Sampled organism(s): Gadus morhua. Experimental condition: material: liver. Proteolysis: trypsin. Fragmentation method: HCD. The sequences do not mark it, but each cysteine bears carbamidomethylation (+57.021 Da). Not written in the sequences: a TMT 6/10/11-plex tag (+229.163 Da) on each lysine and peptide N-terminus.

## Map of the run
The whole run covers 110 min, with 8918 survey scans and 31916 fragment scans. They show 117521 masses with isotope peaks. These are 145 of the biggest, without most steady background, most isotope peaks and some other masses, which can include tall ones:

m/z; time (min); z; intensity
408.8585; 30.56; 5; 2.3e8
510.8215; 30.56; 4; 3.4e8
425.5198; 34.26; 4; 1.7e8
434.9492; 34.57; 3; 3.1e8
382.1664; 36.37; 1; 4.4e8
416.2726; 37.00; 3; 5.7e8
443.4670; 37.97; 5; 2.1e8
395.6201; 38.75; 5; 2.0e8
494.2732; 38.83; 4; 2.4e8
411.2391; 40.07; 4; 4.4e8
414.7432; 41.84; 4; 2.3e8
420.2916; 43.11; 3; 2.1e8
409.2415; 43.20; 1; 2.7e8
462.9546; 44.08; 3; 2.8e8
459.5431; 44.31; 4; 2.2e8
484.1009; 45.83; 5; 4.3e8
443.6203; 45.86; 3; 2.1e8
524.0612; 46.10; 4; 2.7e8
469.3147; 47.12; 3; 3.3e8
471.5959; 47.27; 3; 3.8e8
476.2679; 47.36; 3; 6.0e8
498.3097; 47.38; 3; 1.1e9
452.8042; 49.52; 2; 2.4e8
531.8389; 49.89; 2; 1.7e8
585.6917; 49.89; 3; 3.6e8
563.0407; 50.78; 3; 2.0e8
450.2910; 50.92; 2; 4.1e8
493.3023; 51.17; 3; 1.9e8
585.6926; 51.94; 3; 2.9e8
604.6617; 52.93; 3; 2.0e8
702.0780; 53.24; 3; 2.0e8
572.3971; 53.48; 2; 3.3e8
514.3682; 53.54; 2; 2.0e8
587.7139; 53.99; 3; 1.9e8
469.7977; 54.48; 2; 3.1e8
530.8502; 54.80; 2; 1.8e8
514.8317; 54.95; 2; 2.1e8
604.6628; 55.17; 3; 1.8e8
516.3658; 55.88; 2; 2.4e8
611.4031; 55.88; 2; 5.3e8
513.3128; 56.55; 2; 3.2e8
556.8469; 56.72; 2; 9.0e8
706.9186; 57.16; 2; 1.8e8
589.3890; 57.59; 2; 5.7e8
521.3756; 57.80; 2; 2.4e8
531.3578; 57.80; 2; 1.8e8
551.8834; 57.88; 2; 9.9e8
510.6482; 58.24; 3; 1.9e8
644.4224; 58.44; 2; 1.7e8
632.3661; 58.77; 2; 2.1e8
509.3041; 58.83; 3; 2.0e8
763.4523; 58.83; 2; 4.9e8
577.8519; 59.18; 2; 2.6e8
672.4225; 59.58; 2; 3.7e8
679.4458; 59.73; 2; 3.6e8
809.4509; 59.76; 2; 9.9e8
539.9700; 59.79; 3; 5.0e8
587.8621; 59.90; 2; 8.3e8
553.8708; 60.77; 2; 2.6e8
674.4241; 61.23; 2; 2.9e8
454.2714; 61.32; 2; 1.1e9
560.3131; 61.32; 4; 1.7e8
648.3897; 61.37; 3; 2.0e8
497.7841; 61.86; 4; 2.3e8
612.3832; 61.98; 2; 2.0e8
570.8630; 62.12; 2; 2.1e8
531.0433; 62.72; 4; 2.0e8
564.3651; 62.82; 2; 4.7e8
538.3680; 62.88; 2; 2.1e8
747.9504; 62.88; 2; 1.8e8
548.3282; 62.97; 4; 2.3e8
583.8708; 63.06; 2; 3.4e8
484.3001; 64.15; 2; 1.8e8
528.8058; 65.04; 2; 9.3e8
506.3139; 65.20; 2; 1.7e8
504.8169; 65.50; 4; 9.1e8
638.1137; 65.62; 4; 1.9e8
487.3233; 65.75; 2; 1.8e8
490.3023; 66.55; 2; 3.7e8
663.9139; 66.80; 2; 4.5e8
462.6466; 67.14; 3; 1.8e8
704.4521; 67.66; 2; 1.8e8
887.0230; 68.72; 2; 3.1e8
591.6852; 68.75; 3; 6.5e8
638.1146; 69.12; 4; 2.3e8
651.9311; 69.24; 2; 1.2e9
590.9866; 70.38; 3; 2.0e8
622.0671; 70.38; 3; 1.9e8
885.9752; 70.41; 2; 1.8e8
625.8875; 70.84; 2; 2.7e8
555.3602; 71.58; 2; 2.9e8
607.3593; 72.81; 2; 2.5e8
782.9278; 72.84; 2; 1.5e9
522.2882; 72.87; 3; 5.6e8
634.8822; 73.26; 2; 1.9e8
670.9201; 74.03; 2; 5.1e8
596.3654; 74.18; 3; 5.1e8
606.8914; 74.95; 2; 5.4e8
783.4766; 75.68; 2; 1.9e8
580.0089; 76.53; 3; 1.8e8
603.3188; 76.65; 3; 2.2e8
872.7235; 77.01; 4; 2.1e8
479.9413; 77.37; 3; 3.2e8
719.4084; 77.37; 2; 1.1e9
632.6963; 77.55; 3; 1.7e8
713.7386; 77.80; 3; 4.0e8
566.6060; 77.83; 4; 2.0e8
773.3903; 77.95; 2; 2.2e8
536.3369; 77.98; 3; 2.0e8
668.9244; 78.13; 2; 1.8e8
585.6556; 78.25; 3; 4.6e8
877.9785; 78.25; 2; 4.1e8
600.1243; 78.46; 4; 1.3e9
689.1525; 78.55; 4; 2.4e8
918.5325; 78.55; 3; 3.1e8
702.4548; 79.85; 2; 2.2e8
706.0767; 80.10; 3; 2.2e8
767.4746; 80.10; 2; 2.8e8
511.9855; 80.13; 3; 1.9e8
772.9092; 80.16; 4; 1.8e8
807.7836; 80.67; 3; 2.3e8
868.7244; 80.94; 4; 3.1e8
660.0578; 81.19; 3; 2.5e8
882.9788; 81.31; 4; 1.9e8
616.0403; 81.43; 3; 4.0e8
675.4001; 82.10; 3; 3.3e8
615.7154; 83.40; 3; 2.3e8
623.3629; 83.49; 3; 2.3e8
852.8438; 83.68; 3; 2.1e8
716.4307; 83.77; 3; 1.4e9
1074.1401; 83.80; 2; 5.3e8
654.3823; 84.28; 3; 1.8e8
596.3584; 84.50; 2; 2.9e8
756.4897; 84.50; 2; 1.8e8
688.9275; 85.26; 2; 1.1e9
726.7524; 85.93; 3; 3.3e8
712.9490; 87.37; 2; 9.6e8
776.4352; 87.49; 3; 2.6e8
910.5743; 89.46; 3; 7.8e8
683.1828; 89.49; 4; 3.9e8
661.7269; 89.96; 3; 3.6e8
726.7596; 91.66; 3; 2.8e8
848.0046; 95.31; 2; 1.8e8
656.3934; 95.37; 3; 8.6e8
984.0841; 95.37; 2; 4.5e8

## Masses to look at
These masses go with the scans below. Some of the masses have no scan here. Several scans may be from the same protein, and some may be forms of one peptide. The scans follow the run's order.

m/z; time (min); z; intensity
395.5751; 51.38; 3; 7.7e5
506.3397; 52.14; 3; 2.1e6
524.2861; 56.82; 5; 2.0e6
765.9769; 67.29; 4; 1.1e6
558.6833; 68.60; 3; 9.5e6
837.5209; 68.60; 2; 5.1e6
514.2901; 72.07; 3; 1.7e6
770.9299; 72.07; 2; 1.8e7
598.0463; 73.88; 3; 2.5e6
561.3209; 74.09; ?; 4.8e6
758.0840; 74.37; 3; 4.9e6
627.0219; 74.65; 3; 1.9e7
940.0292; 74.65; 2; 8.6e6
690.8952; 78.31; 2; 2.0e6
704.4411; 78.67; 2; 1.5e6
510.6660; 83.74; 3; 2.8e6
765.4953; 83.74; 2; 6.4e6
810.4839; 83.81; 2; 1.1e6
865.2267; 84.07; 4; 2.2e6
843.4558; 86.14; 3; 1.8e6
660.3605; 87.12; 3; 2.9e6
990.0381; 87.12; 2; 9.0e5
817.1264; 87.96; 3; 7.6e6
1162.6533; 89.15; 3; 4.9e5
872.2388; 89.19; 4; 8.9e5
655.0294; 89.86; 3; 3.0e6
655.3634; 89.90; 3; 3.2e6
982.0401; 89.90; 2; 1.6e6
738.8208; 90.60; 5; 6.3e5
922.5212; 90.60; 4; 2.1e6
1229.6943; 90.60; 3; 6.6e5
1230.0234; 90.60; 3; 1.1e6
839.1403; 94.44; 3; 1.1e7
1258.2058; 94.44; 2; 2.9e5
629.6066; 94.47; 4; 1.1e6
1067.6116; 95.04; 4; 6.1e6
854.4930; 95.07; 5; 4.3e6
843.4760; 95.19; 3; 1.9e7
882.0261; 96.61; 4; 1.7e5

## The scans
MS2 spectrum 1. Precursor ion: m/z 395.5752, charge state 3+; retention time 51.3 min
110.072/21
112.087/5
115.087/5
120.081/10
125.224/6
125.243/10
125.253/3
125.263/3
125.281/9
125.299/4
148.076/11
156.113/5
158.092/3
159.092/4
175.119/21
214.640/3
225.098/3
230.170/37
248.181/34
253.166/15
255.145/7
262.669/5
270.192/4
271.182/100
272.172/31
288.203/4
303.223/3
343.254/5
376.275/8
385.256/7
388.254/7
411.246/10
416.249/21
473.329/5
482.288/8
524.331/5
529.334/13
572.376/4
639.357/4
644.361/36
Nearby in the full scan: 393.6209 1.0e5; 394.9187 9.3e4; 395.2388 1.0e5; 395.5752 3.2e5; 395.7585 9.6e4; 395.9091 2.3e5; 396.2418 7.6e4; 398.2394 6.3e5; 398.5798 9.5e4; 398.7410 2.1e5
Interpreted peaks: 175.12: y1 +R, 272.17: y2 +P, 214.64: y3(2+) +R, 271.18: y4(2+) +L, 416.25: b1 +W, 529.33: b2 +I, 644.36: b3 +D, 158.09: y1-NH3, 255.15: y2-NH3, 411.25: y3-NH3, 524.33: y4-NH3, 262.67: y4-NH3(2+), 639.36: y5-NH3, 388.25: a1, 270.19: int. LR, 112.09: immonium R-NH3, 159.09: immonium W, 230.17: cleaved tag
Likeliest peptide: WIDLRPR, 0.98
Protein: N6-Methyl-AMP deaminase (mapda, A0A8C5AFK0)

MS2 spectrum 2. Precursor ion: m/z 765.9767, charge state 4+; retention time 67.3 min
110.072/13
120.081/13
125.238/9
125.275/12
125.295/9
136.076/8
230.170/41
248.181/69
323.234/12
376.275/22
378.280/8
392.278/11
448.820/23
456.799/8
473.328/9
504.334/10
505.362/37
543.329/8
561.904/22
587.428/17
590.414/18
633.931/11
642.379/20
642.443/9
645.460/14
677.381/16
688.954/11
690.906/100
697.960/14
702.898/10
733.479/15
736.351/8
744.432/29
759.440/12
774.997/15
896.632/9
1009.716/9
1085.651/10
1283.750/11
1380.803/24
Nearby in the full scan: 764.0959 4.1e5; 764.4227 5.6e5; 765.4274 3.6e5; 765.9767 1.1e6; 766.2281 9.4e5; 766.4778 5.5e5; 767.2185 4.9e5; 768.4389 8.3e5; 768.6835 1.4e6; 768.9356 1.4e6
Interpreted peaks: 376.28: y1 +K, 645.46: y3 +IR, 323.23: y3(2+), 1085.65: y7, 543.33: y7(2+), 1283.75: y9 +PT, 642.38: y9(2+), 1380.80: y10 +P, 690.91: y10(2+), 587.43: b1 +K, 392.28: b3(2+) +PV, 896.63: b4 +I, 448.82: b4(2+), 1009.72: b5 +L, 505.36: b5(2+), 561.90: b6(2+) +L, 590.41: b7(2+) +G, 633.93: b8(2+) +S, 697.96: b9(2+) +Q, 733.48: b10(2+) +A, 688.95: b9-H2O(2+), 775.00: b11-H2O(2+), 230.17: cleaved tag
Likeliest peptide: KPVILLGSQATLPPTPVEDIRK isolated at M+1, 0.99
Protein: 2-hydroxyacyl-CoA lyase 2 (ilvbl, A0A8C5AYS9)

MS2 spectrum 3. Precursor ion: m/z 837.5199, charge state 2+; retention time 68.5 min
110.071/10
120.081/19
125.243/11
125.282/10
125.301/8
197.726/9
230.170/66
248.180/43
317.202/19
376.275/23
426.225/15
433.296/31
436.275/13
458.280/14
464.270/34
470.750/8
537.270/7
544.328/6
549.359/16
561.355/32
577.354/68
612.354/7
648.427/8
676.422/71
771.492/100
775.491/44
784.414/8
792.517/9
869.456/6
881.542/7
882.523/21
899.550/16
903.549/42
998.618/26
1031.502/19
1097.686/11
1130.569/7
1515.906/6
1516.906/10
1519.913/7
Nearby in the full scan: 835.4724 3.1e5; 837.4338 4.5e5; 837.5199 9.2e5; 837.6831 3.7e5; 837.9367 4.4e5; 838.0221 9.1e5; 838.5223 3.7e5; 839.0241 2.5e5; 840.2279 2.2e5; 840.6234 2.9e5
Interpreted peaks: 376.28: y1 +K, 433.30: y2 +G, 561.36: y3 +Q, 771.49: y5 +PI, 899.55: y6 +Q, 998.62: y7 +V, 1097.69: y8 +V, 317.20: b1 +S, 464.27: b2 +F, 577.35: b3 +L, 676.42: b4 +V, 775.49: b5 +V, 903.55: b6 +Q, 544.33: y3-NH3, 882.52: y6-NH3, 436.28: a2, 549.36: a3, 648.43: a4, 120.08: immonium F, 230.17: cleaved tag
Likeliest peptide: SFLVVQPIQGK, 0.99
Protein: Serpin domain-containing protein (A0A8C5C8H1)

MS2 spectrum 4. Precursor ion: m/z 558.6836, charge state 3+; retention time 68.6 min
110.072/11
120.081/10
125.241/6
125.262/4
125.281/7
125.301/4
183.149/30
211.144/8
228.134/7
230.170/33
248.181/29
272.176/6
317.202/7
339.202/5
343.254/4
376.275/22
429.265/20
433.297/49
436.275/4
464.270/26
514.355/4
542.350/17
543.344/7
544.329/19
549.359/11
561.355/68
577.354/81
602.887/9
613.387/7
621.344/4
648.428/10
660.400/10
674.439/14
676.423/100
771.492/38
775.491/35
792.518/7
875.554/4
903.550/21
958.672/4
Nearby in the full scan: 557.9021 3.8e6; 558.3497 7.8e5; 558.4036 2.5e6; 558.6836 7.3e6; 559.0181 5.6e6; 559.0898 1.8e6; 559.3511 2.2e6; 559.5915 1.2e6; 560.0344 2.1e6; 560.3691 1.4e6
Same neutral mass as scan 3, in a different charge state and at about the same time. The peaks in common include scan 3's b3, b4, b5, b6, y1, y2, y3 and y5.
Interpreted peaks: 376.28: y1 +K, 433.30: y2 +G, 561.36: y3 +Q, 674.44: y4 +I, 771.49: y5 +P, 317.20: b1 +S, 464.27: b2 +F, 577.35: b3 +L, 676.42: b4 +V, 775.49: b5 +V, 903.55: b6 +Q, 543.34: y3-H2O, 544.33: y3-NH3, 436.28: a2, 549.36: a3, 648.43: a4, 875.55: a6, 183.15: int. PI-CO, 211.14: int. PI, 228.13: int. VQ, 339.20: int. QPI, 120.08: immonium F, 230.17: cleaved tag
Likeliest peptide: SFLVVQPIQGK, 0.99
Protein: Serpin domain-containing protein (A0A8C5C8H1)

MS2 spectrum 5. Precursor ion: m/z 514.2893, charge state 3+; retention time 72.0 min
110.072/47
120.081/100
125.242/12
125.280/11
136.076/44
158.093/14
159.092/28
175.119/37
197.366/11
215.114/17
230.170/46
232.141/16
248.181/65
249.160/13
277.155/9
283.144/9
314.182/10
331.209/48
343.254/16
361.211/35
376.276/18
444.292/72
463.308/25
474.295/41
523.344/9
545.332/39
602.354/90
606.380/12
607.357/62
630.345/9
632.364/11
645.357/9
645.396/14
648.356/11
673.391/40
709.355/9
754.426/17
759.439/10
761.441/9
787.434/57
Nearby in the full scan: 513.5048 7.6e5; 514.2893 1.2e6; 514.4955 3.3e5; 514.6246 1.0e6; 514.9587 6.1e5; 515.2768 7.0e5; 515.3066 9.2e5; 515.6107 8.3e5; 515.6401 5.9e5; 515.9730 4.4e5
Interpreted peaks: 175.12: y1 +R, 232.14: y2 +G, 331.21: y3 +V, 444.29: y4 +I, 607.36: y5 +Y, 754.43: y6 +F, 361.21: b1 +M, 474.30: b2 +I, 545.33: b3 +A, 602.35: b4 +G, 673.39: b5 +A, 787.43: b6 +N, 158.09: y1-NH3, 215.11: y2-NH3, 314.18: y3-NH3, 645.40: a5, 759.44: a6, 249.16: int. YI-CO, 277.16: int. YI, 120.08: immonium F, 136.08: immonium Y, 230.17: cleaved tag
Likeliest peptide: MIAGANFYIVGR, 0.99
Protein: 3'-phosphoadenosine 5'-phosphosulfate synthase 2a (LOC115559783, A0A8C5AM64)

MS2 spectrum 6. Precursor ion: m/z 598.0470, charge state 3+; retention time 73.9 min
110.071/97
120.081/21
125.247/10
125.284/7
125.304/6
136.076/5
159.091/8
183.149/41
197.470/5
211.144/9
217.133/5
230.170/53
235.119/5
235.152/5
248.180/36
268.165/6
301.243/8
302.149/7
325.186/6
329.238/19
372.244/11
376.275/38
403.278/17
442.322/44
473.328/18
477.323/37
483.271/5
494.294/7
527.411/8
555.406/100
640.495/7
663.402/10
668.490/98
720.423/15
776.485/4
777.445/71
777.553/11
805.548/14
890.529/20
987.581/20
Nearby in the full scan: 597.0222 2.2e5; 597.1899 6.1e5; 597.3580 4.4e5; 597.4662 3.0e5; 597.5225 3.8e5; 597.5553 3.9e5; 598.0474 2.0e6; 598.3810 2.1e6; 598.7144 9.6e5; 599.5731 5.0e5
Interpreted peaks: 376.28: y1 +K, 477.32: y2 +T, 663.40: y3 +W, 720.42: y4 +G, 777.45: y5 +G, 890.53: y6 +L, 987.58: y7 +P, 494.29: y7(2+), 329.24: b1 +V, 442.32: b2 +L, 555.41: b3 +L, 668.49: b4 +L, 805.55: b5 +H, 403.28: b5(2+), 301.24: a1, 527.41: a3, 640.50: a4, 777.55: a5, 183.15: int. PL-CO, 211.14: int. PL, 235.12: int. HP, 268.17: int. PLG, 325.19: int. PLGG, 110.07: immonium H, 159.09: immonium W, 230.17: cleaved tag
Likeliest peptide: VLLLHPLGGWTK, 0.99
Protein: 3'-phosphoadenosine 5'-phosphosulfate synthase 2a (LOC115559783, A0A8C5AM64)

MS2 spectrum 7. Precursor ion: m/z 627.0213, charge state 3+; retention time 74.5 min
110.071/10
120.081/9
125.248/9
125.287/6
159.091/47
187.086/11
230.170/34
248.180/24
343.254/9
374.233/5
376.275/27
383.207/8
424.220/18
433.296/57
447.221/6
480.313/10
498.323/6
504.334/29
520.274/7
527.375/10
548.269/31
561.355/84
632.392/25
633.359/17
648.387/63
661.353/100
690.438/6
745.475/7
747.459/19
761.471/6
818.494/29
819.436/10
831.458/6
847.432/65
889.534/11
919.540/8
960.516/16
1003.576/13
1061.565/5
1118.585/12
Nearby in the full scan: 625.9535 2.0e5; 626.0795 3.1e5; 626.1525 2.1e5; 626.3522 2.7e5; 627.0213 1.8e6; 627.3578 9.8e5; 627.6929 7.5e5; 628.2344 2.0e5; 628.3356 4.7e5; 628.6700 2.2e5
Interpreted peaks: 376.28: y1 +K, 433.30: y2 +G, 504.33: y3 +A, 561.36: y4 +G, 648.39: y5 +S, 761.47: y6 +L, 818.49: y7 +G, 919.54: y8 +T, 447.22: b2 +GC, 548.27: b3 +T, 661.35: b4 +I, 847.43: b5 +W, 960.52: b6 +L, 1061.57: b7 +T, 1118.59: b8 +G, 520.27: a3, 633.36: a4, 819.44: a5, 159.09: immonium W, 230.17: cleaved tag
Likeliest peptide: GCTIWLTGLSGAGK, 0.99
Protein: 3'-phosphoadenosine 5'-phosphosulfate synthase 2a (LOC115559783, A0A8C5AM64)

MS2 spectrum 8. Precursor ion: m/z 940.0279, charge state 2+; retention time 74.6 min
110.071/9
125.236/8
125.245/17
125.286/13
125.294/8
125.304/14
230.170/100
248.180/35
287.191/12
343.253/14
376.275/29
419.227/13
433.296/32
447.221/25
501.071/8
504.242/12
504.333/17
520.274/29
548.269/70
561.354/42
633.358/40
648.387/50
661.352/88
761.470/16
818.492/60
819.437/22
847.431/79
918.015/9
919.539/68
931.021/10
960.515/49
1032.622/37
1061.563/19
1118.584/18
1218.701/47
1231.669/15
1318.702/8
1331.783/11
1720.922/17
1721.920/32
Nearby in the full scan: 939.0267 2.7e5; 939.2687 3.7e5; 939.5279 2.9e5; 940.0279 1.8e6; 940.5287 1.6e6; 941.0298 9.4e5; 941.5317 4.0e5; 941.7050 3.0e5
Same neutral mass as scan 7, in a different charge state and at about the same time. Shared peaks include that scan's y1, y2, y3, y4, y5, y6, y7 and y8.
Interpreted peaks: 376.28: y1 +K, 433.30: y2 +G, 504.33: y3 +A, 561.35: y4 +G, 648.39: y5 +S, 761.47: y6 +L, 818.49: y7 +G, 919.54: y8 +T, 1032.62: y9 +L, 1218.70: y10 +W, 1331.78: y11 +I, 287.19: b1 +G, 447.22: b2 +C, 548.27: b3 +T, 661.35: b4 +I, 847.43: b5 +W, 960.52: b6 +L, 1061.56: b7 +T, 1118.58: b8 +G, 1231.67: b9 +L, 1318.70: b10 +S, 419.23: a2, 520.27: a3, 633.36: a4, 819.44: a5, 931.02: precursor-H2O(2+), 230.17: cleaved tag
Likeliest peptide: GCTIWLTGLSGAGK, 0.99
Protein: 3'-phosphoadenosine 5'-phosphosulfate synthase 2a (LOC115559783, A0A8C5AM64)

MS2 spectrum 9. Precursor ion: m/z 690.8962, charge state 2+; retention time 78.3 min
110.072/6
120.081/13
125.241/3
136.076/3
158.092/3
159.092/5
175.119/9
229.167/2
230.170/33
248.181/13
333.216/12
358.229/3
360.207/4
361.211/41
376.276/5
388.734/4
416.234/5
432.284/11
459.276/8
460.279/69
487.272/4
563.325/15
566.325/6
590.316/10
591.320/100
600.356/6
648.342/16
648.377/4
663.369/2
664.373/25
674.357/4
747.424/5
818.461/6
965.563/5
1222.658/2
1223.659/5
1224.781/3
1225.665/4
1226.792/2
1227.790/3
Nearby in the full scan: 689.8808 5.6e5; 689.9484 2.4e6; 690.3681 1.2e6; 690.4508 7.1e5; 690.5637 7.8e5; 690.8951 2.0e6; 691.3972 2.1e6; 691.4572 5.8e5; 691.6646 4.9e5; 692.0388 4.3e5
Interpreted peaks: 175.12: y1 +R, 563.33: y4 +FQL, 965.56: y8, 416.23: b2 +AD, 487.27: b3 +A, 600.36: b4 +I, 747.42: b5 +F, 818.46: b6 +A, 158.09: y1-NH3, 459.28: a3, 120.08: immonium F, 230.17: cleaved tag
Likeliest peptide: ADAIFAFQLR, 0.99
Protein: 3'-phosphoadenosine 5'-phosphosulfate synthase 2a (LOC115559783, A0A8C5AM64)

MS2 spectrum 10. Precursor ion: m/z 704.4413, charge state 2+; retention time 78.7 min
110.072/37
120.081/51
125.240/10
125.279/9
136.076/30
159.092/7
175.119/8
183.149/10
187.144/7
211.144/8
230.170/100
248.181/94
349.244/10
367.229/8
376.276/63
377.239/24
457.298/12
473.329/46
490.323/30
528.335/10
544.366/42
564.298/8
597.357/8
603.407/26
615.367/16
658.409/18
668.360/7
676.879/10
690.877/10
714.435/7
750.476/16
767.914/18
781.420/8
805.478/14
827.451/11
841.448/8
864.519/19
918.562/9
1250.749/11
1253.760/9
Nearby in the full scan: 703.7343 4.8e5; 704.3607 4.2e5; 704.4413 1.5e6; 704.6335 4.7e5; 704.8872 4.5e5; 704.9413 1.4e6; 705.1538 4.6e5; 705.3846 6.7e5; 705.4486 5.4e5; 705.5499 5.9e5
Interpreted peaks: 376.28: y1 +K, 544.37: y3 +PA, 658.41: y4 +N, 805.48: y5 +F, 918.56: y6 +L, 377.24: b1 +F, 490.32: b2 +L, 603.41: b3 +L, 750.48: b4 +F, 864.52: b5 +N, 349.24: a1, 120.08: immonium F, 230.17: cleaved tag
Likeliest peptide: FLLFNPAK, 0.99
Protein: Polymerase (DNA-directed), delta interacting protein 2 (A0A8C4ZZ55)

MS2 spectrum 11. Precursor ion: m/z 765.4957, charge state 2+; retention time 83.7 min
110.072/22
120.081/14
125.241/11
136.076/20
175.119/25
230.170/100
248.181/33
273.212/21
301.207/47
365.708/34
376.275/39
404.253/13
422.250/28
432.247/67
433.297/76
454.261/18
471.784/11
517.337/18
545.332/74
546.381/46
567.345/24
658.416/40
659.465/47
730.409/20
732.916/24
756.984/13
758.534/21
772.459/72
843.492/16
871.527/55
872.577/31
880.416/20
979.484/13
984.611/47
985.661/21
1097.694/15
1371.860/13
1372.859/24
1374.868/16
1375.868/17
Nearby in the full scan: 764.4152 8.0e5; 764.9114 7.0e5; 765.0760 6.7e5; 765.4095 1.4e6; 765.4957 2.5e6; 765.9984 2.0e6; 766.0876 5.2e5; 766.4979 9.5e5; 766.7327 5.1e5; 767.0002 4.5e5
Interpreted peaks: 376.28: y1 +K, 433.30: y2 +G, 546.38: y3 +I, 659.47: y4 +L, 758.53: y5 +V, 872.58: y6 +N, 985.66: y7 +L, 301.21: b1 +A, 432.25: b2 +M, 545.33: b3 +L, 658.42: b4 +L, 772.46: b5 +N, 871.53: b6 +V, 984.61: b7 +L, 1097.69: b8 +I, 273.21: a1, 404.25: a2, 517.34: a3, 756.98: precursor-NH3(2+), 230.17: cleaved tag
Likeliest peptide: AMLLNVLIGK, 0.99
Protein: 2-hydroxyacyl-CoA lyase 2 (ilvbl, A0A8C5AYS9)

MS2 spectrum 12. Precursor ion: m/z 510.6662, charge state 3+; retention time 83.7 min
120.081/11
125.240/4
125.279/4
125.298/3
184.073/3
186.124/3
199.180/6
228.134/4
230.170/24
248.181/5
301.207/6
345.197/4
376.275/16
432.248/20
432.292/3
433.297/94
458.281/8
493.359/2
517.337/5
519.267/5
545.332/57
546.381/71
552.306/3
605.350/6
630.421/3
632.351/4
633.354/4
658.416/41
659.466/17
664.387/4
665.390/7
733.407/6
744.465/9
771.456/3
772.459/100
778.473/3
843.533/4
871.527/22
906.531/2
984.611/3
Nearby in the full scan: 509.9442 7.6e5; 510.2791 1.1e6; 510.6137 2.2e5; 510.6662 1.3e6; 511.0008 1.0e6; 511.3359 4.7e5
Same neutral mass as scan 11, at another charge and at about the same time. The peaks in common include that scan's b4, b5, b6, b7, y1, y2, y3 and y4.
Interpreted peaks: 376.28: y1 +K, 433.30: y2 +G, 546.38: y3 +I, 659.47: y4 +L, 301.21: b1 +A, 432.25: b2 +M, 545.33: b3 +L, 658.42: b4 +L, 772.46: b5 +N, 871.53: b6 +V, 984.61: b7 +L, 517.34: a3, 630.42: a4, 744.47: a5, 843.53: a6, 228.13: int. LN, 230.17: cleaved tag
Likeliest peptide: AMLLNVLIGK, 0.99
Protein: 2-hydroxyacyl-CoA lyase 2 (ilvbl, A0A8C5AYS9)

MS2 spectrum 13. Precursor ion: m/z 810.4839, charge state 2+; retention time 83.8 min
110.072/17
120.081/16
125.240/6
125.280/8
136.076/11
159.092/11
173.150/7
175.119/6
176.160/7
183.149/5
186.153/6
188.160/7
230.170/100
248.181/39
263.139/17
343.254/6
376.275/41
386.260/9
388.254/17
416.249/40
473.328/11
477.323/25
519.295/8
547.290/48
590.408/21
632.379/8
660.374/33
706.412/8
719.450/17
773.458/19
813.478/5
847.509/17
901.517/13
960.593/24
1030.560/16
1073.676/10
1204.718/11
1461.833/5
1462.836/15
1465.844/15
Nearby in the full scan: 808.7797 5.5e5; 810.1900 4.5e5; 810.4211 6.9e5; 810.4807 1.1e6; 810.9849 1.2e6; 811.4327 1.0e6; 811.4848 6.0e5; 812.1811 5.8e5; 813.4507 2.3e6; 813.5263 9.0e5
Interpreted peaks: 376.28: y1 +K, 477.32: y2 +T, 590.41: y3 +L, 719.45: y4 +E, 847.51: y5 +Q, 960.59: y6 +L, 1073.68: y7 +I, 1204.72: y8 +M, 416.25: b1 +W, 547.29: b2 +M, 660.37: b3 +I, 773.46: b4 +L, 901.52: b5 +Q, 1030.56: b6 +E, 388.25: a1, 519.30: a2, 632.38: a3, 159.09: immonium W, 230.17: cleaved tag
Likeliest peptide: WMILQELTK, 0.99
Protein: NADH-ubiquinone oxidoreductase chain 2 (MT-ND2, P55780)

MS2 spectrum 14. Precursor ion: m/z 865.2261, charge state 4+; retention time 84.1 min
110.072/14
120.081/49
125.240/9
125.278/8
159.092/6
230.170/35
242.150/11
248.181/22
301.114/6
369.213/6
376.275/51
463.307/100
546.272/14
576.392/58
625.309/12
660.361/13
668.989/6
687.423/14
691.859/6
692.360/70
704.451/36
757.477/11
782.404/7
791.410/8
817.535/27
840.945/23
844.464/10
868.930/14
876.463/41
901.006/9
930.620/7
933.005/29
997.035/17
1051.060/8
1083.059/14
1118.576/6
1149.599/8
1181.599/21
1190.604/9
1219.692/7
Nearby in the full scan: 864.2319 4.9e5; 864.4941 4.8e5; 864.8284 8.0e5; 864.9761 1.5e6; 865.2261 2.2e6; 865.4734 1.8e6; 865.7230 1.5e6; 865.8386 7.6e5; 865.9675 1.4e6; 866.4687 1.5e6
Interpreted peaks: 376.28: y1 +K, 463.31: y2 +S, 576.39: y3 +L, 704.45: y4 +Q, 817.54: y5 +L, 930.62: y6 +L, 546.27: b3 +NSD, 692.36: b7(2+), 791.41: b9(2+) +PT, 840.95: b10(2+) +V, 876.46: b11(2+) +A, 933.01: b12(2+) +I, 997.04: b13(2+) +Q, 1083.06: b15(2+) +GD, 1118.58: b16(2+) +A, 1190.60: b18(2+) +GS, 687.42: y4-NH3, 782.40: b9-H2O(2+), 1181.60: b18-H2O(2+), 242.15: int. IQ, 301.11: int. QGD, 369.21: int. PTVA, 120.08: immonium F, 159.09: immonium W, 230.17: cleaved tag
Likeliest peptide: NSDM(ox)FWKPTVAIQGDAGSFLLQLSK isolated at M+1, 0.95
Protein: 2-hydroxyacyl-CoA lyase 2 (ilvbl, A0A8C5AYS9)

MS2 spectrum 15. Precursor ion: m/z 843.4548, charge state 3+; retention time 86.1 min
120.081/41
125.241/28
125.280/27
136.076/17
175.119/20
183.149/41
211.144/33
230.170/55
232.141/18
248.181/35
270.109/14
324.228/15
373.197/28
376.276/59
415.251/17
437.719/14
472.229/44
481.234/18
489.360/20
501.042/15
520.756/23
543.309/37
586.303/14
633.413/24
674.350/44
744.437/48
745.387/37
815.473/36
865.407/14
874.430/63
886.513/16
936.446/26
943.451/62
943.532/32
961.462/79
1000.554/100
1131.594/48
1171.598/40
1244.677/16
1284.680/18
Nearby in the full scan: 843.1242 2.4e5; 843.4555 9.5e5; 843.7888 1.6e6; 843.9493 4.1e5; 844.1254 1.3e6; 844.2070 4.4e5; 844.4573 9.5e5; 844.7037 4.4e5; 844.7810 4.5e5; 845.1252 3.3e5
Interpreted peaks: 175.12: y1 +R, 232.14: y2 +G, 744.44: y7, 815.47: y8 +A, 886.51: y9 +A, 943.53: y10 +G, 1000.55: y11 +G, 1131.59: y12 +M, 1244.68: y13 +L, 415.25: b2 +NA, 543.31: b3 +Q, 674.35: b4 +M, 745.39: b5 +A, 874.43: b6 +E, 961.46: b7 +S, 1171.60: b9 +PL, 1284.68: b10 +L, 943.45: b7-H2O, 183.15: int. PL-CO, 211.14: int. PL, 324.23: int. PLL, 230.17: cleaved tag
Likeliest peptide: NAQMAESPLLLMGGAAGTLLQGR, 0.99
Protein: 2-hydroxyacyl-CoA lyase 2 (ilvbl, A0A8C5AYS9)

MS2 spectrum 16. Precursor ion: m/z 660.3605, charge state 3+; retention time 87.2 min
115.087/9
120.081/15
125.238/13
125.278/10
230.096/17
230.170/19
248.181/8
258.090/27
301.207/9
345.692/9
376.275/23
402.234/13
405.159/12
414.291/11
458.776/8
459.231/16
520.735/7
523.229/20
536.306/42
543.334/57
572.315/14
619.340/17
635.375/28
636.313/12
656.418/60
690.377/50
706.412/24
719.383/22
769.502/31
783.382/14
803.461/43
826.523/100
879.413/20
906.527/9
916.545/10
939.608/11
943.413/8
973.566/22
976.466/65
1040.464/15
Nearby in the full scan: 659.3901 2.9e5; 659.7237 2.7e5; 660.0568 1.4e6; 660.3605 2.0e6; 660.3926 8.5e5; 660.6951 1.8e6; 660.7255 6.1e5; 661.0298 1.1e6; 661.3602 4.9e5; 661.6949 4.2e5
Interpreted peaks: 523.23: y5, 636.31: y6 +L, 783.38: y7 +F, 943.41: y8 +C, 1040.46: y9 +P, 520.74: y9(2+), 301.21: b1 +A, 414.29: b2 +L, 543.33: b3 +E, 656.42: b4 +L, 769.50: b5 +L, 826.52: b6 +G, 939.61: b7 +I, 459.23: y5-CH4SO, 572.32: y6-CH4SO, 719.38: y7-CH4SO, 879.41: y8-CH4SO, 976.47: y9-CH4SO, 230.10: int. PC-CO, 258.09: int. PC, 405.16: int. PCF, 120.08: immonium F, 230.17: cleaved tag
Likeliest peptide: ALELLGIPCFLGGM(ox)SR, 0.99
Protein: 2-hydroxyacyl-CoA lyase 2 (ilvbl, A0A8C5AYS9)
Likely interfering peptide: FGANAILGVSLAVCK [z=3] - 376.28: y1, 536.31: y2, 619.34: b4, 635.38: y3, 690.38: b5, 706.41: y4, 803.46: b6, 906.53: y6, 916.55: b7, 973.57: b8

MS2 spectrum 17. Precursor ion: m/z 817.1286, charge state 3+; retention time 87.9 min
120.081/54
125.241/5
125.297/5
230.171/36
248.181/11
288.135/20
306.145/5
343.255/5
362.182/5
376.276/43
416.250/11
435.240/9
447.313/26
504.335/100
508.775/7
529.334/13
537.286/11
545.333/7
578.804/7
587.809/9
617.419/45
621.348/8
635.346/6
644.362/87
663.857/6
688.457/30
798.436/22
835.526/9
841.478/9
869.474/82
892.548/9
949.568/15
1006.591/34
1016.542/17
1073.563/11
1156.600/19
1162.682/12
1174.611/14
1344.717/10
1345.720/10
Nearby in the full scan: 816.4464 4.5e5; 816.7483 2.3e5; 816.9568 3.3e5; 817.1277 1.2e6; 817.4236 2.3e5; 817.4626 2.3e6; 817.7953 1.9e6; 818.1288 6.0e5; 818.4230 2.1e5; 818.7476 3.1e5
Interpreted peaks: 376.28: y1 +K, 447.31: y2 +A, 504.34: y3 +G, 617.42: y4 +L, 688.46: y5 +A, 835.53: y6 +F, 892.55: y7 +G, 949.57: y8 +G, 1006.59: y9 +G, 1162.68: y11 +GV, 416.25: b1 +W, 529.33: b2 +L, 644.36: b3 +D, 798.44: b5 +PG, 869.47: b6 +A, 1016.54: b7 +F, 1073.56: b8 +G, 1174.61: b9 +T, 1344.72: b11 +LG, 1156.60: b9-H2O, 841.48: a6, 288.14: int. FGT-H2O, 306.15: int. FGT, 120.08: immonium F, 230.17: cleaved tag, 1345.72: b11+i
Likeliest peptide: WLDPGAFGTLGVGGGFALGAK, 0.99
Protein: 2-hydroxyacyl-CoA lyase 2 (ilvbl, A0A8C5AYS9)

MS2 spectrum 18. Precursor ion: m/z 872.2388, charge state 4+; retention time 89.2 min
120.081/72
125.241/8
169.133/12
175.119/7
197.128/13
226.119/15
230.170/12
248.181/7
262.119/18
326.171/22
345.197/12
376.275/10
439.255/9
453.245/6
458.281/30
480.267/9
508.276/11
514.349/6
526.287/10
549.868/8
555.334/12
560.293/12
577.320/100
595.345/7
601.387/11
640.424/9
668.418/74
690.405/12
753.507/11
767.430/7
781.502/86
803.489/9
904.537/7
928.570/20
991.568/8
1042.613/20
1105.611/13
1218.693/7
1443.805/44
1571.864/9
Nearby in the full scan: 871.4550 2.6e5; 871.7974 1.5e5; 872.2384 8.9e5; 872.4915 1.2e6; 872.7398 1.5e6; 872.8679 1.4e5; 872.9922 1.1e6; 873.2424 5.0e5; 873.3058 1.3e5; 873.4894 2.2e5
Interpreted peaks: 175.12: y1 +R, 480.27: y4 +PHA, 577.32: y5 +P, 690.41: y6 +I, 803.49: y7 +L, 904.54: y8 +T, 991.57: y9 +S, 1105.61: y10 +N, 1218.69: y11 +L, 1443.81: y13 +PQ, 1571.86: y14 +Q, 345.20: b1 +D, 458.28: b2 +L, 555.33: b3 +P, 668.42: b4 +L, 781.50: b5 +L, 928.57: b6 +F, 1042.61: b7 +N, 560.29: y5-NH3, 640.42: a4, 753.51: a5, 169.13: int. PV-CO, 197.13: int. PV, 226.12: int. QP, 262.12: int. FN, 326.17: int. PVE, 439.26: int. PVEL, 453.25: int. PQLN, 526.29: int. PVELS, 120.08: immonium F, 230.17: cleaved tag
Likeliest peptide: DLPLLFNFSPVELSIQPQLNSTLIPPHAR, 0.99
Protein: [tau protein] kinase (GSK3A, A0A8C5BME0)

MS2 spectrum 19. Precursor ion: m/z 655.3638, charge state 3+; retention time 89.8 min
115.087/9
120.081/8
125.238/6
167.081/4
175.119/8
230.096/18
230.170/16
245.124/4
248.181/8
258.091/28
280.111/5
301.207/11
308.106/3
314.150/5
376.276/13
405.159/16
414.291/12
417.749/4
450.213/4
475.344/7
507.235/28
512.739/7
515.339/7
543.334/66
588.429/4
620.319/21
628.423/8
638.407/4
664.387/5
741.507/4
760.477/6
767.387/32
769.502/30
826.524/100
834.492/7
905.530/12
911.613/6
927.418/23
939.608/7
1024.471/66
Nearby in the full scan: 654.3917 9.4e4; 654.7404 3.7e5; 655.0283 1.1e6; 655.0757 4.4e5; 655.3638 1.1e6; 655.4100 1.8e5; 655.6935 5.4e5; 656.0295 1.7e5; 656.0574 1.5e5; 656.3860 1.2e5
Interpreted peaks: 175.12: y1 +R, 450.21: y4 +GMS, 507.24: y5 +G, 620.32: y6 +L, 767.39: y7 +F, 927.42: y8 +C, 1024.47: y9 +P, 512.74: y9(2+), 301.21: b1 +A, 414.29: b2 +L, 543.33: b3 +E, 769.50: b5 +LL, 826.52: b6 +G, 939.61: b7 +I, 245.12: y2-NH3, 638.41: b4-H2O, 515.34: a3, 741.51: a5, 911.61: a7, 230.10: int. PC-CO, 258.09: int. PC, 280.11: int. CF-CO, 308.11: int. CF, 405.16: int. PCF, 120.08: immonium F, 230.17: cleaved tag
Likeliest peptide: ALELLGIPCFLGGMSR isolated at M+1, 0.99
Protein: 2-hydroxyacyl-CoA lyase 2 (ilvbl, A0A8C5AYS9)

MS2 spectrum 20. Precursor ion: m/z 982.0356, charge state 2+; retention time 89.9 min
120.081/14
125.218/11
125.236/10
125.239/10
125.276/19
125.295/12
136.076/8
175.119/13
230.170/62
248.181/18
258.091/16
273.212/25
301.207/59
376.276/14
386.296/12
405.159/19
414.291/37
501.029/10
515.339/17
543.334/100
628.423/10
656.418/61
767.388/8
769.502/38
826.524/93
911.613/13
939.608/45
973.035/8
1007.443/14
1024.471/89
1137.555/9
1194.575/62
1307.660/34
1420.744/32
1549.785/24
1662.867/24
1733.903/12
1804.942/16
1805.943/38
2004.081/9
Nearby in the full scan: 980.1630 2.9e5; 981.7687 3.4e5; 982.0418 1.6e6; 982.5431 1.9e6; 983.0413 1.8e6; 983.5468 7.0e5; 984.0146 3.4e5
Relative to scan 16, the neutral mass is about 16.00 Da lighter. Recurring here: that scan's b1, b2, b3, b4, b5, b6 and b7. Shifted by that mass: scan 16's y7 to 767.39, y9 to 1024.47.
Interpreted peaks: 175.12: y1 +R, 767.39: y7, 1024.47: y9 +PC, 1137.56: y10 +I, 1194.58: y11 +G, 1307.66: y12 +L, 1420.74: y13 +L, 1549.79: y14 +E, 1662.87: y15 +L, 301.21: b1 +A, 414.29: b2 +L, 543.33: b3 +E, 656.42: b4 +L, 769.50: b5 +L, 826.52: b6 +G, 939.61: b7 +I, 1007.44: y9-NH3, 273.21: a1, 386.30: a2, 515.34: a3, 628.42: a4, 911.61: a7, 973.04: precursor-H2O(2+), 258.09: int. PC, 405.16: int. PCF, 120.08: immonium F, 230.17: cleaved tag
Likeliest peptide: ALELLGIPCFLGGMSR, 0.99
Protein: 2-hydroxyacyl-CoA lyase 2 (ilvbl, A0A8C5AYS9)

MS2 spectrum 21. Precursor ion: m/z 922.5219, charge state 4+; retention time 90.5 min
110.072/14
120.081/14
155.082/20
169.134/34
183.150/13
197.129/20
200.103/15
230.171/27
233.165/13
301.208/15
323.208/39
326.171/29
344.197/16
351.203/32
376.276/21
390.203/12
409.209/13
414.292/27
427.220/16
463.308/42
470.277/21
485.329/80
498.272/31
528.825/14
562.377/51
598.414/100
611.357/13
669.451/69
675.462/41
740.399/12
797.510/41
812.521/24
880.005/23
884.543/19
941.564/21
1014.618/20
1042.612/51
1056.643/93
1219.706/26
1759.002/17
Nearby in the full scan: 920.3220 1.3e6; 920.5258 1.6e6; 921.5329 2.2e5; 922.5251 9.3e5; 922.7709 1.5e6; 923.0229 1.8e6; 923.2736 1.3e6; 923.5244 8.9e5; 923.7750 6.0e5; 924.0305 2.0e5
Interpreted peaks: 376.28: y1 +K, 463.31: y2 +S, 562.38: y3 +V, 675.46: y4 +L, 812.52: y5 +H, 1056.64: y7 +PF, 528.83: y7(2+), 1219.71: y8 +Y, 1759.00: y13, 880.01: y13(2+), 301.21: b1 +A, 414.29: b2 +L, 485.33: b3 +A, 598.41: b4 +I, 669.45: b5 +A, 797.51: b6 +Q, 884.54: b7 +S, 941.56: b8 +G, 1042.61: b9 +T, 1014.62: a9, 155.08: int. PG, 169.13: int. PV-CO, 197.13: int. PV, 200.10: int. AQ, 326.17: int. PID, 344.20: int. PVF, 351.20: int. PGPV, 390.20: int. FIE, 427.22: int. PIDT, 498.27: int. PGPVF, 611.36: int. PGPVFI, 110.07: immonium H, 120.08: immonium F, 230.17: cleaved tag
Likeliest peptide: ALAIAQSGTPGPVFIEFPIDTLYPFHLVSK, 0.99
Protein: 2-hydroxyacyl-CoA lyase 2 (ilvbl, A0A8C5AYS9)

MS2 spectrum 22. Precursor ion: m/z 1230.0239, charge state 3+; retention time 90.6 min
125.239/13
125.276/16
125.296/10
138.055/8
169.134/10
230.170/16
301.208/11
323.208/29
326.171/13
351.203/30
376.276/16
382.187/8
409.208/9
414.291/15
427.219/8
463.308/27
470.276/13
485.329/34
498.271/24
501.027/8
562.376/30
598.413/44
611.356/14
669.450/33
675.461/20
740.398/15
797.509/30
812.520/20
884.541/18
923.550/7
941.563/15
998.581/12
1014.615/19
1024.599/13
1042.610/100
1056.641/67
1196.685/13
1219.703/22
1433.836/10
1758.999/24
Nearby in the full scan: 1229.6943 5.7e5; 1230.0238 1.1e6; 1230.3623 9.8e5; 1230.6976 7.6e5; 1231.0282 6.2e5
Interpreted peaks: 376.28: y1 +K, 463.31: y2 +S, 562.38: y3 +V, 675.46: y4 +L, 812.52: y5 +H, 1056.64: y7 +PF, 1219.70: y8 +Y, 1433.84: y10 +TL, 1759.00: y13 +PID, 301.21: b1 +A, 414.29: b2 +L, 485.33: b3 +A, 598.41: b4 +I, 669.45: b5 +A, 797.51: b6 +Q, 884.54: b7 +S, 941.56: b8 +G, 1042.61: b9 +T, 1196.69: b11 +PG, 923.55: b8-H2O, 1024.60: b9-H2O, 1014.62: a9, 326.17: int. PID, 351.20: int. PGPV, 382.19: int. PFH, 427.22: int. PIDT, 498.27: int. PGPVF, 611.36: int. PGPVFI, 230.17: cleaved tag
Likeliest peptide: ALAIAQSGTPGPVFIEFPIDTLYPFHLVSK isolated at M+1, 0.99
Protein: 2-hydroxyacyl-CoA lyase 2 (ilvbl, A0A8C5AYS9)

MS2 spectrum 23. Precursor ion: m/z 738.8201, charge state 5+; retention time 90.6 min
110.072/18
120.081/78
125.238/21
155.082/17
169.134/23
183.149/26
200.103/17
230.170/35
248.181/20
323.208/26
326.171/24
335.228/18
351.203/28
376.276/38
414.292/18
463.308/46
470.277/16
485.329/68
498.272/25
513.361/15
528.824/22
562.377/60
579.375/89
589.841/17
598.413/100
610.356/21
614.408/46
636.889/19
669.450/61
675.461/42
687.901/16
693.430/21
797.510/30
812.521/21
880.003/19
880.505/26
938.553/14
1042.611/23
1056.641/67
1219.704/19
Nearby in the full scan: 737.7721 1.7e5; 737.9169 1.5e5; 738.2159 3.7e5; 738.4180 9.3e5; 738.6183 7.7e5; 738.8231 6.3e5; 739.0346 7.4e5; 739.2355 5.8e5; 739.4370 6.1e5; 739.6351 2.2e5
Interpreted peaks: 376.28: y1 +K, 463.31: y2 +S, 562.38: y3 +V, 675.46: y4 +L, 812.52: y5 +H, 1056.64: y7 +PF, 528.82: y7(2+), 1219.70: y8 +Y, 610.36: y8(2+), 880.00: y13(2+), 414.29: b2 +AL, 485.33: b3 +A, 598.41: b4 +I, 669.45: b5 +A, 797.51: b6 +Q, 1042.61: b9 +SGT, 155.08: int. PG, 200.10: int. AQ, 326.17: int. PID, 351.20: int. PGPV, 498.27: int. PGPVF, 110.07: immonium H, 120.08: immonium F, 230.17: cleaved tag, 880.51: y13(2+)+i
Likeliest peptide: ALAIAQSGTPGPVFIEFPIDTLYPFHLVSK isolated at M+3, 0.90
Protein: 2-hydroxyacyl-CoA lyase 2 (ilvbl, A0A8C5AYS9)

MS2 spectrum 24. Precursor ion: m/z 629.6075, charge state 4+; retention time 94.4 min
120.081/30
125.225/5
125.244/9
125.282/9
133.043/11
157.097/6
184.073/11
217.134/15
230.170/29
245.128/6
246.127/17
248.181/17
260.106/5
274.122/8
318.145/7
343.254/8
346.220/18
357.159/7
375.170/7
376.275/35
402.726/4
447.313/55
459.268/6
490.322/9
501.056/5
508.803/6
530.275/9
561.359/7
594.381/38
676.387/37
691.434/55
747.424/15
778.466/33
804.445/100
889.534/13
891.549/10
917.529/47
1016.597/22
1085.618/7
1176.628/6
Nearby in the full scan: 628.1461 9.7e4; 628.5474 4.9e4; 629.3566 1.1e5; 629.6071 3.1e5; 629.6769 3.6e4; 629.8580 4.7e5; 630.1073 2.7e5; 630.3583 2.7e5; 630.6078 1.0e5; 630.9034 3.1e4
Interpreted peaks: 376.28: y1 +K, 447.31: y2 +A, 594.38: y3 +F, 691.43: y4 +P, 346.22: y4(2+), 778.47: y5 +S, 891.55: y6 +I, 343.25: b1 +L, 490.32: b2 +F, 561.36: b3 +A, 676.39: b4 +D, 747.42: b5 +A, 804.45: b6 +G, 917.53: b7 +L, 1016.60: b8 +V, 1176.63: b9 +C, 889.53: a7, 217.13: int. PF-CO, 245.13: int. PF, 246.13: int. CI-CO, 260.11: int. VC, 274.12: int. CI, 357.16: int. CIT-H2O, 375.17: int. CIT, 120.08: immonium F, 133.04: immonium C(cam), 230.17: cleaved tag
Likeliest peptide: LFADAGLVCITSFISPFAK, 0.99
Protein: 3'-phosphoadenosine 5'-phosphosulfate synthase 2a (LOC115559783, A0A8C5AM64)

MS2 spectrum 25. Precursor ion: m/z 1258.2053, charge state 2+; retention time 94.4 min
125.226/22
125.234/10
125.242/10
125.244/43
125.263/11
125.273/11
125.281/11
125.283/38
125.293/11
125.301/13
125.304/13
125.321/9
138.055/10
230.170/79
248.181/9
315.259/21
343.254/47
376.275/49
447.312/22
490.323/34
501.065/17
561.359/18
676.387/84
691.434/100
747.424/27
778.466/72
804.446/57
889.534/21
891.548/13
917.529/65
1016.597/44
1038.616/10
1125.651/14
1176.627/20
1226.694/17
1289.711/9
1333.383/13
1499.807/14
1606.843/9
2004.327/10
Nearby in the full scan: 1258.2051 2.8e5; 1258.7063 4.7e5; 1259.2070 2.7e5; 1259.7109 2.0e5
Same neutral mass as scan 24, in a different charge state and at about the same time. The peaks in common include scan 24's b7, b8, b9, y1, y2, y4, y5 and y6.
Interpreted peaks: 376.28: y1 +K, 447.31: y2 +A, 691.43: y4 +PF, 778.47: y5 +S, 891.55: y6 +I, 1038.62: y7 +F, 1125.65: y8 +S, 1226.69: y9 +T, 1499.81: y11 +CI, 343.25: b1 +L, 490.32: b2 +F, 561.36: b3 +A, 676.39: b4 +D, 747.42: b5 +A, 804.45: b6 +G, 917.53: b7 +L, 1016.60: b8 +V, 1176.63: b9 +C, 1289.71: b10 +I, 1606.84: b13-H2O, 315.26: a1, 889.53: a7, 230.17: cleaved tag
Likeliest peptide: LFADAGLVCITSFISPFAK, 0.99
Protein: 3'-phosphoadenosine 5'-phosphosulfate synthase 2a (LOC115559783, A0A8C5AM64)

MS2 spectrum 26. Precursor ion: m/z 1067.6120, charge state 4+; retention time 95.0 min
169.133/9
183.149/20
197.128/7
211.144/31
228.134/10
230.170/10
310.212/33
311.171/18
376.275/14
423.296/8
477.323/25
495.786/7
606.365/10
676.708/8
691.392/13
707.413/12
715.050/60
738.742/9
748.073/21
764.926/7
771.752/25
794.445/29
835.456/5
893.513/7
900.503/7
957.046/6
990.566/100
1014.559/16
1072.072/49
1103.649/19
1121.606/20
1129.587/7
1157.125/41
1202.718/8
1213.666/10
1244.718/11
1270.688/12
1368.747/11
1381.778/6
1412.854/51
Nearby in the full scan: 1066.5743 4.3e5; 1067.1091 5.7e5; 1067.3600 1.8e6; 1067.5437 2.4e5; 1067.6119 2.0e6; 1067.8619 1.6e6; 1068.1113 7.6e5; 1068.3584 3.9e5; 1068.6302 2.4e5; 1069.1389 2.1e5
Interpreted peaks: 376.28: y1 +K, 477.32: y2 +T, 606.37: y3 +E, 707.41: y4 +T, 794.45: y5 +S, 893.51: y6 +V, 990.57: y7 +P, 495.79: y7(2+), 1103.65: y8 +L, 1202.72: y9 +V, 1412.85: y11 +PI, 1244.72: b8, 1381.78: b9 +H, 691.39: b9(2+), 764.93: b10(2+) +F, 900.50: b13(2+) +GTL, 957.05: b14(2+) +L, 1014.56: b15(2+) +D, 676.71: b15(3+), 1072.07: b16(2+) +D, 715.05: b16(3+), 1121.61: b17(2+) +V, 748.07: b17(3+), 1157.13: b18(2+) +A, 771.75: b18(3+), 1213.67: b19(2+) +I, 1270.69: b20(2+) +N, 1368.75: b22-H2O(2+), 169.13: int. VP-CO, 183.15: int. PI-CO, 197.13: int. VP, 211.14: int. PI, 228.13: int. QV, 310.21: int. VPI, 423.30: int. PIVL, 230.17: cleaved tag
Likeliest peptide: EREFLQVLHFGTLLDDVAINLTVPIVLPVSTETK isolated at M+2, 0.98
Protein: 3'-phosphoadenosine 5'-phosphosulfate synthase 2a (LOC115559783, A0A8C5AM64)

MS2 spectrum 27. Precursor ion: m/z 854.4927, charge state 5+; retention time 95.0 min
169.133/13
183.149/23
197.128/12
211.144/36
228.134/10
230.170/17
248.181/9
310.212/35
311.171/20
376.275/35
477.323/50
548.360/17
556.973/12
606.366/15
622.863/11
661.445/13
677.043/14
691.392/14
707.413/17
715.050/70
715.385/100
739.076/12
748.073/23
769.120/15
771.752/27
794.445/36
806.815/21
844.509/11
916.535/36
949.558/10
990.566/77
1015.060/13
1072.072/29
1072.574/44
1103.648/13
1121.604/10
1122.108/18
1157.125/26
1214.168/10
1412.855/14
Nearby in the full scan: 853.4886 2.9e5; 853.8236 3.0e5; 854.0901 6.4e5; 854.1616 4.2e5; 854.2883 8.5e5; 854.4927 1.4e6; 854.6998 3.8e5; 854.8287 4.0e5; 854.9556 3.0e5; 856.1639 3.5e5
Interpreted peaks: 376.28: y1 +K, 477.32: y2 +T, 606.37: y3 +E, 707.41: y4 +T, 794.45: y5 +S, 990.57: y7 +PV, 1103.65: y8 +L, 1412.86: y11 +PIV, 622.86: b8(2+), 691.39: b9(2+) +H, 1072.07: b16(2+), 715.05: b16(3+), 1121.60: b17(2+) +V, 748.07: b17(3+), 1157.13: b18(2+) +A, 771.75: b18(3+), 169.13: int. VP-CO, 183.15: int. PI-CO, 197.13: int. VP, 211.14: int. PI, 228.13: int. QV, 310.21: int. VPI, 230.17: cleaved tag, 715.39: b16(3+)+i, 1072.57: b16(2+)+i, 1122.11: b17(2+)+i
Likeliest peptide: EREFLQVLHFGTLLDDVAINLTVPIVLPVSTETK isolated at M+3, 0.85
Protein: 3'-phosphoadenosine 5'-phosphosulfate synthase 2a (LOC115559783, A0A8C5AM64)

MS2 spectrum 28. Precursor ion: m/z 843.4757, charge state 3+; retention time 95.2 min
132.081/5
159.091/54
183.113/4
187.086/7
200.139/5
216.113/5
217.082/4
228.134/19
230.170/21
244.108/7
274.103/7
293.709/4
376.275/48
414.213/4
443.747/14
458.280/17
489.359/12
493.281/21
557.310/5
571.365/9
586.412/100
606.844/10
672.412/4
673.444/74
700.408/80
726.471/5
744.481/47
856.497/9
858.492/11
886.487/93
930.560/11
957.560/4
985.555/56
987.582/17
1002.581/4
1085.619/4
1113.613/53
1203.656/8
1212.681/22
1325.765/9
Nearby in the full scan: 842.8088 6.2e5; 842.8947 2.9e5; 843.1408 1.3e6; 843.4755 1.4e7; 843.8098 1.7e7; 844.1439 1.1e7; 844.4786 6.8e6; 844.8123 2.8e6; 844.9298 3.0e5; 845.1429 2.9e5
Interpreted peaks: 376.28: y1 +K, 489.36: y2 +L, 586.41: y3 +P, 293.71: y3(2+), 673.44: y4 +S, 744.48: y5 +A, 930.56: y6 +W, 987.58: y7 +G, 1203.66: y9 +SE, 458.28: b2 +LD, 571.37: b3 +L, 700.41: b4 +E, 886.49: b5 +W, 985.56: b6 +V, 1113.61: b7 +Q, 1212.68: b8 +V, 1325.77: b9 +L, 726.47: y5-H2O, 672.41: a4, 858.49: a5, 957.56: a6, 1085.62: a7, 200.14: int. VQ-CO, 216.11: int. GW-CO, 217.08: int. SE, 228.13: int. VQ, 244.11: int. GW, 274.10: int. SEG, 414.21: int. WVQ, 159.09: immonium W, 230.17: cleaved tag
Likeliest peptide: LDLEWVQVLSEGWASPLK, 0.99
Protein: 3'-phosphoadenosine 5'-phosphosulfate synthase 2a (LOC115559783, A0A8C5AM64)

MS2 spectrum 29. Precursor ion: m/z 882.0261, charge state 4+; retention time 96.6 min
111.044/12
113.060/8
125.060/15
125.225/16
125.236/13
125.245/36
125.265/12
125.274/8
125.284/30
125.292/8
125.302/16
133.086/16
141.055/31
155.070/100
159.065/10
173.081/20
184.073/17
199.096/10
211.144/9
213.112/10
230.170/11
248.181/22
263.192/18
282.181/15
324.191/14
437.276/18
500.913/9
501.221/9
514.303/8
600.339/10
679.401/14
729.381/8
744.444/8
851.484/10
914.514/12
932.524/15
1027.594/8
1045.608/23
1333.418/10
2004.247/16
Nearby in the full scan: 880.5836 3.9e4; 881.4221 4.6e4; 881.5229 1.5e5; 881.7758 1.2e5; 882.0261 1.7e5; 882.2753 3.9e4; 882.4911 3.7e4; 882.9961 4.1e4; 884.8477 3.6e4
Interpreted peaks: 744.44: b5, 932.52: b7 +ST, 1045.61: b8 +L, 914.51: b7-H2O, 1027.59: b8-H2O, 230.17: cleaved tag
Likeliest peptide: LQTTASTLPLAISATISAM(ox)LLPLAPATLALLSL isolated at M+3, 0.30; else LQTTASTLPLAISATISAMLLPLAPSTLALLSL isolated at M+3, 0.25
Protein: NADH-ubiquinone oxidoreductase chain 2 (MT-ND2, P55780), if the peptide is right

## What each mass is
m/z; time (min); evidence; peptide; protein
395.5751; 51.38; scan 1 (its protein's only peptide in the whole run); WIDLRPR; mapda (rests on one peptide)
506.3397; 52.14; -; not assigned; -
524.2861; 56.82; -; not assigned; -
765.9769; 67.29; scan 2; KPVILLGSQATLPPTPVEDIRK isolated at M+1; ilvbl
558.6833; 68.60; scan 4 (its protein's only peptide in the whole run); SFLVVQPIQGK; Serpin domain-containing protein (A0A8C5C8H1) (rests on one peptide)
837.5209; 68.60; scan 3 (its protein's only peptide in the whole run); SFLVVQPIQGK; Serpin domain-containing protein (A0A8C5C8H1) (rests on one peptide)
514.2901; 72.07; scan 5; MIAGANFYIVGR; 3'-phosphoadenosine 5'-phosphosulfate synthase 2a (A0A8C5AM64)
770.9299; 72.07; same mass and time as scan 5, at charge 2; MIAGANFYIVGR; 3'-phosphoadenosine 5'-phosphosulfate synthase 2a (A0A8C5AM64)
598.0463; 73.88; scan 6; VLLLHPLGGWTK; 3'-phosphoadenosine 5'-phosphosulfate synthase 2a (A0A8C5AM64)
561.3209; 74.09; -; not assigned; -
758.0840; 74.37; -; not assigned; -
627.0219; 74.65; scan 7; GCTIWLTGLSGAGK; 3'-phosphoadenosine 5'-phosphosulfate synthase 2a (A0A8C5AM64)
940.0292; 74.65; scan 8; GCTIWLTGLSGAGK; 3'-phosphoadenosine 5'-phosphosulfate synthase 2a (A0A8C5AM64)
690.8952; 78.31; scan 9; ADAIFAFQLR; 3'-phosphoadenosine 5'-phosphosulfate synthase 2a (A0A8C5AM64)
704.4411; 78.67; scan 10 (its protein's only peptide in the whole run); FLLFNPAK; Polymerase (DNA-directed), delta interacting protein 2 (A0A8C4ZZ55) (rests on one peptide)
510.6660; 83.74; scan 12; AMLLNVLIGK; ilvbl
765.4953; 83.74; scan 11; AMLLNVLIGK; ilvbl
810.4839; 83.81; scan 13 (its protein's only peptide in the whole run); WMILQELTK; MT-ND2 (rests on one peptide)
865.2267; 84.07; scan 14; NSDM(ox)FWKPTVAIQGDAGSFLLQLSK isolated at M+1; ilvbl
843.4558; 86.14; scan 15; NAQMAESPLLLMGGAAGTLLQGR; ilvbl
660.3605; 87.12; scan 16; ALELLGIPCFLGGM(ox)SR; ilvbl
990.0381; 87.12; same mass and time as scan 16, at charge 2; ALELLGIPCFLGGM(ox)SR; ilvbl
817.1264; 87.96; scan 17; WLDPGAFGTLGVGGGFALGAK; ilvbl
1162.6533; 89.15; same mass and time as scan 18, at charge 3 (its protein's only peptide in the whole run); DLPLLFNFSPVELSIQPQLNSTLIPPHAR; GSK3A (rests on one peptide)
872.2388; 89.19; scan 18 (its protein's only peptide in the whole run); DLPLLFNFSPVELSIQPQLNSTLIPPHAR; GSK3A (rests on one peptide)
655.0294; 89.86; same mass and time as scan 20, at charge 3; ALELLGIPCFLGGMSR; ilvbl
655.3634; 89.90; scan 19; ALELLGIPCFLGGMSR isolated at M+1; ilvbl
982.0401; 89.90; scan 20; ALELLGIPCFLGGMSR; ilvbl
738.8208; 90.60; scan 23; ALAIAQSGTPGPVFIEFPIDTLYPFHLVSK isolated at M+3; ilvbl
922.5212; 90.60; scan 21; ALAIAQSGTPGPVFIEFPIDTLYPFHLVSK; ilvbl
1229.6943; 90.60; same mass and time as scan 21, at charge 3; ALAIAQSGTPGPVFIEFPIDTLYPFHLVSK; ilvbl
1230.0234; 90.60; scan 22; ALAIAQSGTPGPVFIEFPIDTLYPFHLVSK isolated at M+1; ilvbl
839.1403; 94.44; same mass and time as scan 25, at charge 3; LFADAGLVCITSFISPFAK; 3'-phosphoadenosine 5'-phosphosulfate synthase 2a (A0A8C5AM64)
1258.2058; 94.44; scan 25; LFADAGLVCITSFISPFAK; 3'-phosphoadenosine 5'-phosphosulfate synthase 2a (A0A8C5AM64)
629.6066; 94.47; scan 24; LFADAGLVCITSFISPFAK; 3'-phosphoadenosine 5'-phosphosulfate synthase 2a (A0A8C5AM64)
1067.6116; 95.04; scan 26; EREFLQVLHFGTLLDDVAINLTVPIVLPVSTETK isolated at M+2; 3'-phosphoadenosine 5'-phosphosulfate synthase 2a (A0A8C5AM64)
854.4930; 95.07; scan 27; EREFLQVLHFGTLLDDVAINLTVPIVLPVSTETK isolated at M+3; 3'-phosphoadenosine 5'-phosphosulfate synthase 2a (A0A8C5AM64)
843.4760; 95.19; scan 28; LDLEWVQVLSEGWASPLK; 3'-phosphoadenosine 5'-phosphosulfate synthase 2a (A0A8C5AM64)
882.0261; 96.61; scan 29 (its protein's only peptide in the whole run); LQTTASTLPLAISATISAM(ox)LLPLAPATLALLSL isolated at M+3 (only a guess); MT-ND2, if the peptide is right (rests on one peptide)

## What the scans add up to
- Scans 2, 11, 12, 14, 15, 16, 17, 19, 20, 21, 22 and 23: 7 peptides of 2-hydroxyacyl-CoA lyase 2 (ilvbl, A0A8C5AYS9). These scans cover residues 124-146, 181-210, 274-311, 372-396, 476-496 and 602-611 of its 621 residues.
- Scans 5, 6, 7, 8, 9, 24, 25, 26, 27 and 28: 7 peptides of 3'-phosphoadenosine 5'-phosphosulfate synthase 2a (LOC115559783, A0A8C5AM64). These scans cover residues 57-70, 124-142, 267-284, 289-322, 417-426, 453-464 and 516-527 of its 628 residues.